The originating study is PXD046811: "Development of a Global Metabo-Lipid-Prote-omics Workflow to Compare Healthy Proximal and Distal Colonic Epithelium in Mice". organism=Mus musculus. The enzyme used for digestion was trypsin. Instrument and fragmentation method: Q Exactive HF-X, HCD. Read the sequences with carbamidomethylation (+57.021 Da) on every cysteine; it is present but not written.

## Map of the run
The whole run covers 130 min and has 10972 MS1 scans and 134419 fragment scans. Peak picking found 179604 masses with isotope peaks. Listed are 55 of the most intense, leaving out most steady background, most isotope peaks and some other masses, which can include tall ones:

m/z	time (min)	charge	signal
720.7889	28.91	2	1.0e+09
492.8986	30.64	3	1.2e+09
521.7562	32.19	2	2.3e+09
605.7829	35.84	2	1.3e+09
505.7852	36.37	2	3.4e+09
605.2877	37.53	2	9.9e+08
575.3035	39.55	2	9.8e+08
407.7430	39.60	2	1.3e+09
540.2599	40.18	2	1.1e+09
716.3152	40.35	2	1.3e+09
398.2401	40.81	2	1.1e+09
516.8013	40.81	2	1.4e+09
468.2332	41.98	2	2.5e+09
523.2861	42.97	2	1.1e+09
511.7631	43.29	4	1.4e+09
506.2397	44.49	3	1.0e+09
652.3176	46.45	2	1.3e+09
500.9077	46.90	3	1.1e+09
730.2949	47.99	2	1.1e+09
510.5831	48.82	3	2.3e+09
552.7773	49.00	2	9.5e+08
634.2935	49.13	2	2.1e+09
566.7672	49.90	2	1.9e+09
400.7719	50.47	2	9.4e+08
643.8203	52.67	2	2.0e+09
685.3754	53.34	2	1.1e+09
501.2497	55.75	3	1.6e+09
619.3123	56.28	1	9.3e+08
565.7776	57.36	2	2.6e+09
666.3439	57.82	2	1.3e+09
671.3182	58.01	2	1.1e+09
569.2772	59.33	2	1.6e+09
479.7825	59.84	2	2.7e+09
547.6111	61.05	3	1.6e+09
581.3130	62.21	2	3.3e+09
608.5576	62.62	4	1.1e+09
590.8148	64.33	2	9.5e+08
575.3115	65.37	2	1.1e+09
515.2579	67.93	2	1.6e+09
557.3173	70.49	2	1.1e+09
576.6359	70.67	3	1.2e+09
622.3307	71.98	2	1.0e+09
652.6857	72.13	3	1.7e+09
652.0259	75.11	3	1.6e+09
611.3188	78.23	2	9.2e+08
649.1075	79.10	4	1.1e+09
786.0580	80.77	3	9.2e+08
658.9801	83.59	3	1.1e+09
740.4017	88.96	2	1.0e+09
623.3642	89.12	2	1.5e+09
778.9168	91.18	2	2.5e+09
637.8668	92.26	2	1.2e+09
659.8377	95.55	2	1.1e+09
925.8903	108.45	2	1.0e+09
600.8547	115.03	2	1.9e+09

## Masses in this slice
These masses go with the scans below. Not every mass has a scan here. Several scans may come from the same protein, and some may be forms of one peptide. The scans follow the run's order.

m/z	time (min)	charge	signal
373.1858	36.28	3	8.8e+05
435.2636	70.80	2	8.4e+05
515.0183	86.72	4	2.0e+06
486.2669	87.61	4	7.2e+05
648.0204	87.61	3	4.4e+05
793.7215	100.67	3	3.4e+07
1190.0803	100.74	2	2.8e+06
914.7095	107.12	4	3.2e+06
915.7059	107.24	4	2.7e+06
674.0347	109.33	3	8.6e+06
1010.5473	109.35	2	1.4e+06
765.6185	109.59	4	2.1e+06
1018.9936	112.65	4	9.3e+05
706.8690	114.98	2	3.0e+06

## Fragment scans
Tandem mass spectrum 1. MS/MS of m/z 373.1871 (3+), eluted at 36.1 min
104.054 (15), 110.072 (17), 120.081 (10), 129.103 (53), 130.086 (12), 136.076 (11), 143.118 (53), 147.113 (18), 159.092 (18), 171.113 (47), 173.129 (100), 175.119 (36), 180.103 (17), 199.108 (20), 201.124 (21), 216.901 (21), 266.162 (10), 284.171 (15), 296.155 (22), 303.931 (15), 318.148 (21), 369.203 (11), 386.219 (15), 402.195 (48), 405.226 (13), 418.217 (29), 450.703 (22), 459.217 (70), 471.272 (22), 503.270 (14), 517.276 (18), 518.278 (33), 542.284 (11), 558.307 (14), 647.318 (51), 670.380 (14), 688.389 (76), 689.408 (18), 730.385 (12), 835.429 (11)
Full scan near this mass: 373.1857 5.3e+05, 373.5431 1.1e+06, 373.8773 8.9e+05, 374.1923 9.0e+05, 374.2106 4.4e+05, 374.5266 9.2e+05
Potential peptides:
* SLNPDEMRR - 99%
From: Importin subunit alpha-5 (Kpna1, Q60960)
Identified fragments:
ion	m/z
imm(M)	104.054
a2	173.129
y1	175.119
b2	201.124
y4^2+	296.155
y6^2+	402.195
y7-NH3^2+	450.703
y7^2+	459.217

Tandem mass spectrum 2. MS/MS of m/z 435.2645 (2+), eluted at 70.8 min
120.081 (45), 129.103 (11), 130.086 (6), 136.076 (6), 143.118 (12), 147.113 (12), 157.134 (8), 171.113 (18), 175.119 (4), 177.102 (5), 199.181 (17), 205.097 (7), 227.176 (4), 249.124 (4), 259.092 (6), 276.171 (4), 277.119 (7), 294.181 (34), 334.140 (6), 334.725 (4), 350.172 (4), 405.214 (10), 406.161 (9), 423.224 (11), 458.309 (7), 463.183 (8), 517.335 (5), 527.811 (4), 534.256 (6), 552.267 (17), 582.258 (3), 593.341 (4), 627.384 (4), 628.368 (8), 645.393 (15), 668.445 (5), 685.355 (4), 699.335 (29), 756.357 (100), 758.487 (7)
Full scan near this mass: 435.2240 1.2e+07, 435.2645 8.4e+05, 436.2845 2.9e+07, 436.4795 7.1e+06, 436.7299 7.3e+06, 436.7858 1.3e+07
Potential peptides: unknown

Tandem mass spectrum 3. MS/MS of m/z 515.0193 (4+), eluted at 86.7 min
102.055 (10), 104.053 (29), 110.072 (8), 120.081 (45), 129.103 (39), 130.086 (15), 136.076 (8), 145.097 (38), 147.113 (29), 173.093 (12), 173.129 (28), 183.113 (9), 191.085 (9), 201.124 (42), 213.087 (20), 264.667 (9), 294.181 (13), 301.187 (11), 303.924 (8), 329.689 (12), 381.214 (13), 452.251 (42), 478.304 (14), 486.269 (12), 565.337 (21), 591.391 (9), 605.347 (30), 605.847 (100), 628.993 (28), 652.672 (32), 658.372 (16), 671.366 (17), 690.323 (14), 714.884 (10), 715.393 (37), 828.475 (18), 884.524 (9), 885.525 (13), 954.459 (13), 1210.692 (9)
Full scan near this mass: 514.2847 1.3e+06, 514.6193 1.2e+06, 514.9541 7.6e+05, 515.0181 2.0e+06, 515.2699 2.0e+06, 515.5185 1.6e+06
Potential peptides:
* TANRLFGDKTCDLLASFK - 90%
From: Serpin B6 (Serpinb6, Q60854)
Identified fragments:
ion	m/z
imm(F)	120.081
y1-H2O	129.103
y1-NH3	130.086
a2	145.097
y1	147.113
b2	173.093
y2	294.181
y3	381.214
y4	452.251
y5	565.337
y16^3+	628.993
y17^3+	652.672
b12^2+	690.323

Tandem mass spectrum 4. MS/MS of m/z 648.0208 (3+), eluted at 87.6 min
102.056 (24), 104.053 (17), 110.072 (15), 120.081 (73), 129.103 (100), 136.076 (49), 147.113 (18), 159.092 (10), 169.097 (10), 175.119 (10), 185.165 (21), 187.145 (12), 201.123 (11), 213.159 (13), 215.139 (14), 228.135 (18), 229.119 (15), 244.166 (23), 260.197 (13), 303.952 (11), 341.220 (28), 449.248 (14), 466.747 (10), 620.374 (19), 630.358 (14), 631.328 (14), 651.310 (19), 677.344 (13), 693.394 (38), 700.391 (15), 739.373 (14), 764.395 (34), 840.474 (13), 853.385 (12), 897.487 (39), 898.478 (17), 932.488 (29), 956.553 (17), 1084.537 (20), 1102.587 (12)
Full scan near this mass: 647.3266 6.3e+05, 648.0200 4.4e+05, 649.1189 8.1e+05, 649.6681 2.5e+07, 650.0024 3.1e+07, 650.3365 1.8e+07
Potential peptides:
* LN(+0.98)DGHLIPALGFGTYKPK - 90%
From: Aldo-keto reductase family 1 member C13 (Akr1c13, Q8VC28)
Identified fragments:
ion	m/z
imm(H)	110.072
imm(F)	120.081
y1-H2O	129.103
imm(Y)	136.076
y1	147.113
PA internal	169.097
a2	201.123
b2	229.119
y2	244.166
y8^2+	449.248
b9^2+	466.747
b6	651.310
y6	693.394
b7	764.395
y8	897.487
b17^2+	898.478
b9	932.488
b11	1102.587

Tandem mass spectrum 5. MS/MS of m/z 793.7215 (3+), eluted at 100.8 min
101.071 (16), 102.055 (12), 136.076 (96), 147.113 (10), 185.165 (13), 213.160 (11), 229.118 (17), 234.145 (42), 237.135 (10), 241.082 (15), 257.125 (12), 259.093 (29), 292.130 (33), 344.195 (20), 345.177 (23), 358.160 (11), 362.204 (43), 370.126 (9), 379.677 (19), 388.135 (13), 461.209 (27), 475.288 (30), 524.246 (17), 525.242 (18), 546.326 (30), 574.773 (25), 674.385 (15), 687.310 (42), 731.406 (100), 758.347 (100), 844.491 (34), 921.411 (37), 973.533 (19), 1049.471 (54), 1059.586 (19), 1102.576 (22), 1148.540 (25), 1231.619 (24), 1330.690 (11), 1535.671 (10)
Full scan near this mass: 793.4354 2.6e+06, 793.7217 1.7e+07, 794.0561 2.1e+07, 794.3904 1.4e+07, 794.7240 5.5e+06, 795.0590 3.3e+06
Potential peptides:
* HVDTAYAYQVEEEIGQAIQSK - 99%
From: Aldo-keto reductase family 1 member C13 (Akr1c13, Q8VC28)
Identified fragments:
ion	m/z
imm(Q)	101.071
imm(E)	102.055
imm(Y)	136.076
y1	147.113
VE internal	229.118
y2	234.145
b2	237.135
EE-H2O internal	241.082
GQA internal	257.125
EE internal	259.093
YQ internal	292.130
y3-H2O	344.195
y3-NH3	345.177
VEE internal	358.160
y3	362.204
EEE-H2O internal	370.126
b7^2+	379.677
EEE internal	388.135
b8^2+	461.209
y4	475.288
b5	524.246
b9^2+	525.242
y5	546.326
b10^2+	574.773
y6	674.385
b6	687.310
y7	731.406
b7	758.347
y8	844.491
b8	921.411
y9	973.533
b9	1049.471
y10	1102.576
b10	1148.540
y11	1231.619
y12	1330.690
b13	1535.671

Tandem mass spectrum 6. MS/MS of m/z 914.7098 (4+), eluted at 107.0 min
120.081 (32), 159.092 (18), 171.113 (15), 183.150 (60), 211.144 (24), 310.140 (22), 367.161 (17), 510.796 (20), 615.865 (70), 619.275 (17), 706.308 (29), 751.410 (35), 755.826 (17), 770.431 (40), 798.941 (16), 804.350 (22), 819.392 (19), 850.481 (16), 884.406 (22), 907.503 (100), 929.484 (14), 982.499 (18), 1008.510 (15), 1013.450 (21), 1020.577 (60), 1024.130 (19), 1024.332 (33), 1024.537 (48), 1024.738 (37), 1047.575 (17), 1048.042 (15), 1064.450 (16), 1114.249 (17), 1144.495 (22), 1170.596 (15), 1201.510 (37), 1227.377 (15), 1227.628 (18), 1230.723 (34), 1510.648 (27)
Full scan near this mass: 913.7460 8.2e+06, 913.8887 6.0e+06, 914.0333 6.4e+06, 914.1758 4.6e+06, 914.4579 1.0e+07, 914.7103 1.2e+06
Potential peptides:
* GIVPLAQSFKENEMRENLQVFEFQLSPEDMK at M+2 - 55%
From: a variant or close relative of Aldo-keto reductase family 1 member C13 (Akr1c13, Q8VC28), if the peptide is right
Identified fragments:
ion	m/z
imm(F)	120.081
b2	171.113
y5^2+	310.140
y5	619.275
y6	706.308
y7	819.392

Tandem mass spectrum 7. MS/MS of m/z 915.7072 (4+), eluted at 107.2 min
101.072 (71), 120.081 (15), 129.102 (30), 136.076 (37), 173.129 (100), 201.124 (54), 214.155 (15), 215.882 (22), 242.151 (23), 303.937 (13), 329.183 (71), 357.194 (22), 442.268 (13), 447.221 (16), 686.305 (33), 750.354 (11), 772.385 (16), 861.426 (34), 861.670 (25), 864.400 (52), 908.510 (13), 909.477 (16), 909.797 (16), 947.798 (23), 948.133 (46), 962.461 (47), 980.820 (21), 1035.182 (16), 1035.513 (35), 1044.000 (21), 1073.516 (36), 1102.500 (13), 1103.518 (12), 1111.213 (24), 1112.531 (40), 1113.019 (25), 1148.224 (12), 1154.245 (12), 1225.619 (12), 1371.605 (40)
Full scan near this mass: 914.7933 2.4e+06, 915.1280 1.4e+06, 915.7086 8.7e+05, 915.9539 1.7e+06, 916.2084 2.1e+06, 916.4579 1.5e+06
Potential peptides:
* SLQLDYVDLYLIHYPVPMKPGDNESPLDENGK - 99%
From: a variant or close relative of Aldo-keto reductase family 1 member C13 (Akr1c13, Q8VC28)
Identified fragments:
ion	m/z
imm(Q)	101.072
y1-H2O	129.102
imm(Y)	136.076
a2	173.129
b2	201.124
LQ-CO internal	214.155
LQ internal	242.151
b3	329.183
PMK internal	357.194
b4	442.268
y4	447.221
y13^2+	686.305
y14^2+	750.354
y7	772.385
y16^2+	864.400
y25^3+	947.798
y25^3+ iso1	948.133
y18^2+	962.461
y26^3+	980.820
y27^3+	1035.182
y27^3+ iso1	1035.513
y19^2+	1044.000
y28^3+	1073.516
y10	1102.500
y20-H2O^2+	1103.518
y29^3+	1111.213
y20^2+	1112.531
y13	1371.605

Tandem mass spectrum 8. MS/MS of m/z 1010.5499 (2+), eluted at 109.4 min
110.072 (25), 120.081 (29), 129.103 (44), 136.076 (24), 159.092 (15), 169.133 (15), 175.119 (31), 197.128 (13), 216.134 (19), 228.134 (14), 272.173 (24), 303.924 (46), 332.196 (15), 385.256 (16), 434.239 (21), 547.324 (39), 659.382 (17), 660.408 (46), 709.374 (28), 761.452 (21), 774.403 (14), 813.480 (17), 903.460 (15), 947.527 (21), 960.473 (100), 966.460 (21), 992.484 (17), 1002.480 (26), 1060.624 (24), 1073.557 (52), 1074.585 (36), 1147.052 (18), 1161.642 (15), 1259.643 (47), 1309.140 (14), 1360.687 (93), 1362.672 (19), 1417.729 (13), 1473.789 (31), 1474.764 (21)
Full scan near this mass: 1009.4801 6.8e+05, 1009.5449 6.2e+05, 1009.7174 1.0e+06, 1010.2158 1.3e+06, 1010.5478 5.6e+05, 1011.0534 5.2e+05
Potential peptides:
* SKFALITWIGEDVSGLQR - 98%
From: Coactosin-like protein (Cotl1, Q9CQI6)
Identified fragments:
ion	m/z
imm(F)	120.081
imm(W)	159.092
y1	175.119
b2	216.134
FAL internal	332.196
b4	434.239
b5	547.324
y6	659.382
b6	660.408
b7	761.452
y7	774.403
y8	903.460
b8	947.527
y9	960.473
b9	1060.624
y10	1073.557
y11	1259.643
y12	1360.687
y13	1473.789

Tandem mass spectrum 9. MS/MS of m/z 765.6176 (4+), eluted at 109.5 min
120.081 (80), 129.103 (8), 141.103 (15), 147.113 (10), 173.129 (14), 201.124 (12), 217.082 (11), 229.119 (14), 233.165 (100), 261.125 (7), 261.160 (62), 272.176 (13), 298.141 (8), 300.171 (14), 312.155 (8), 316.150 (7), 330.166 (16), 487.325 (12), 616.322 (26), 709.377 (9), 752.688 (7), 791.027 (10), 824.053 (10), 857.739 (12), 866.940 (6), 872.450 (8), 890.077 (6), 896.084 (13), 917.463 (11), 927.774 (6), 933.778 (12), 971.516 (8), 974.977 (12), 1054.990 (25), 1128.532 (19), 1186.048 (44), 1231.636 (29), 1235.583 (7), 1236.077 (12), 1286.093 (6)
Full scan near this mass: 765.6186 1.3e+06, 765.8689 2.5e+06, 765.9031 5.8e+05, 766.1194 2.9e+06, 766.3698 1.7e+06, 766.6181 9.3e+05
Potential peptides:
* FLLDTVDFCDTWERLEECKDAGLVK - 99%
From: a variant or close relative of Aldo-keto reductase family 1 member C13 (Akr1c13, Q8VC28)
Identified fragments:
ion	m/z
imm(F)	120.081
y1-H2O	129.103
y1	147.113
TV-CO internal	173.129
TV internal	201.124
DT internal	217.082
LD internal	229.119
a2	233.165
b2	261.160
DTV-H2O internal	298.141
LDT-H2O internal	312.155
DTV internal	316.150
LDT internal	330.166
y5	487.325
y12^2+	709.377
y18^3+	752.688
y19^3+	791.027
y20^3+	824.053
y21^3+	857.739
y14^2+	866.940
y22^3+	896.084
y15^2+	917.463
y23^3+	933.778
y16^2+	974.977
y17^2+	1054.990
y18^2+	1128.532
y19^2+	1186.048
y20^2+	1235.583
y20^2+ iso1	1236.077
y21^2+	1286.093

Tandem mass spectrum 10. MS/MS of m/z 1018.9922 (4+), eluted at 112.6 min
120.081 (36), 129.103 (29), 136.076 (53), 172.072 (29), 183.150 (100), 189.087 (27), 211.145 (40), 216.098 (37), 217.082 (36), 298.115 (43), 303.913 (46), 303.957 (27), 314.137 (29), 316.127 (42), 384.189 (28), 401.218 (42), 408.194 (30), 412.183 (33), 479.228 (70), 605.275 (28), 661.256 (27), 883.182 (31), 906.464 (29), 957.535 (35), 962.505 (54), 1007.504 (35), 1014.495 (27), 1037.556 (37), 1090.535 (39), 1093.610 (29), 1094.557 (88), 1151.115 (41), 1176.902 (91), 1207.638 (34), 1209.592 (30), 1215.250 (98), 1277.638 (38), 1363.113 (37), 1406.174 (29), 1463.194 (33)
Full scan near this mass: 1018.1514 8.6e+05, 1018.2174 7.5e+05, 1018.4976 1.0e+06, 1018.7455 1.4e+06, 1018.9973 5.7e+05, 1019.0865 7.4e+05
Potential peptides:
* NGSGINPYCALIEEAYGLDKIEFLQSHENQEIYQK at M+2 - 25%
* NGSGINPYCALIEEAYGLDKIEFLQSHEN(+0.98)QEIYQK at M+1 - 15%
* NGSGIN(+0.98)PYCALIEEAYGLDKIEFLQSHENQEIYQK at M+1 - 5%
Deamidation and a 13C precursor both add about 1 Da.
From: Importin subunit alpha-5 (Kpna1, Q60960), if the peptide is right
Identified fragments (best match):
ion	m/z
imm(F)	120.081
y1-H2O	129.103
imm(Y)	136.076
b2	172.072
b4-H2O	298.115
b4	316.127
b5-NH3	412.183
PYCAL internal	605.275
b27^3+	1007.504
y29^3+	1176.902
y23^2+	1406.174

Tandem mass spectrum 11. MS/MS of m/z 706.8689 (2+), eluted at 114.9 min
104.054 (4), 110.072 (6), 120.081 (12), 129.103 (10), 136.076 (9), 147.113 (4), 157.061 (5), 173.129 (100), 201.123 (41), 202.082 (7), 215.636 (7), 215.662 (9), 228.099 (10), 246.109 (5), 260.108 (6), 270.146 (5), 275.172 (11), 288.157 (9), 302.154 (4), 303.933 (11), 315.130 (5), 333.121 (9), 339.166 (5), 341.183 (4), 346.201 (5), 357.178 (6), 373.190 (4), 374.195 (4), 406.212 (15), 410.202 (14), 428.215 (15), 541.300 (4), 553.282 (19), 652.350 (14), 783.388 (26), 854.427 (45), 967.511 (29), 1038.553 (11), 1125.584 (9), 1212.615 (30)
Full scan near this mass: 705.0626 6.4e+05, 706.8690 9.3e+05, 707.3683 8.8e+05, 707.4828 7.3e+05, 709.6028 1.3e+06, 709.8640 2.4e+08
Potential peptides:
* SISSALAMVFMGAK - 99%
From: Serpin B6 (Serpinb6, Q60854)
Identified fragments:
ion	m/z
imm(M)	104.054
imm(F)	120.081
y1-H2O	129.103
y1	147.113
a2	173.129
b2	201.123
SSA-H2O internal	228.099
SSA internal	246.109
MGA internal	260.108
b3-H2O	270.146
y3	275.172
b3	288.157
AMV internal	302.154
b4-H2O	357.178
y4	406.212
b5-H2O	428.215
b6-H2O	541.300
y5	553.282
y6	652.350
y7	783.388
y8	854.427
y9	967.511
y10	1038.553
y11	1125.584
y12	1212.615

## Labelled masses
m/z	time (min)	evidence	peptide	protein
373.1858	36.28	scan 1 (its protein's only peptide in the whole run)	SLNPDEMRR	Kpna1 (rests on one peptide)
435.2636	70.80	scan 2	unassigned	-
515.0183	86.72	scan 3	TANRLFGDKTCDLLASFK	Serpinb6
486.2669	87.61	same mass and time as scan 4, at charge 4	LN(+0.98)DGHLIPALGFGTYKPK	Akr1c13
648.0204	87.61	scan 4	LN(+0.98)DGHLIPALGFGTYKPK	Akr1c13
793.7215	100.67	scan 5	HVDTAYAYQVEEEIGQAIQSK	Akr1c13
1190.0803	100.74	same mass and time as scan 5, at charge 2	HVDTAYAYQVEEEIGQAIQSK	Akr1c13
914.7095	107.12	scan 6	GIVPLAQSFKENEMRENLQVFEFQLSPEDMK at M+2 (uncertain)	a variant or close relative of Akr1c13, if the peptide is right
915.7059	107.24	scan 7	SLQLDYVDLYLIHYPVPMKPGDNESPLDENGK	a variant or close relative of Akr1c13
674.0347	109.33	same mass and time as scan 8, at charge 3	SKFALITWIGEDVSGLQR	Cotl1
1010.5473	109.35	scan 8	SKFALITWIGEDVSGLQR	Cotl1
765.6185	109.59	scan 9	FLLDTVDFCDTWERLEECKDAGLVK	a variant or close relative of Akr1c13
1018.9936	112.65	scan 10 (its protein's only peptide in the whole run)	NGSGINPYCALIEEAYGLDKIEFLQSHENQEIYQK at M+2 (only a guess)	Kpna1, if the peptide is right (rests on one peptide)
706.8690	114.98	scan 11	SISSALAMVFMGAK	Serpinb6

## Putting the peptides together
- Scans 3 and 11: 2 peptides of Serpin B6 (Serpinb6, Q60854). These scans cover residues 33-46 and 92-109 of its 378 residues.
- Scans 4, 5, 7 and 9: 4 peptides of Aldo-keto reductase family 1 member C13 (Akr1c13, Q8VC28) or of its close relatives. Scan 6 may belong here too.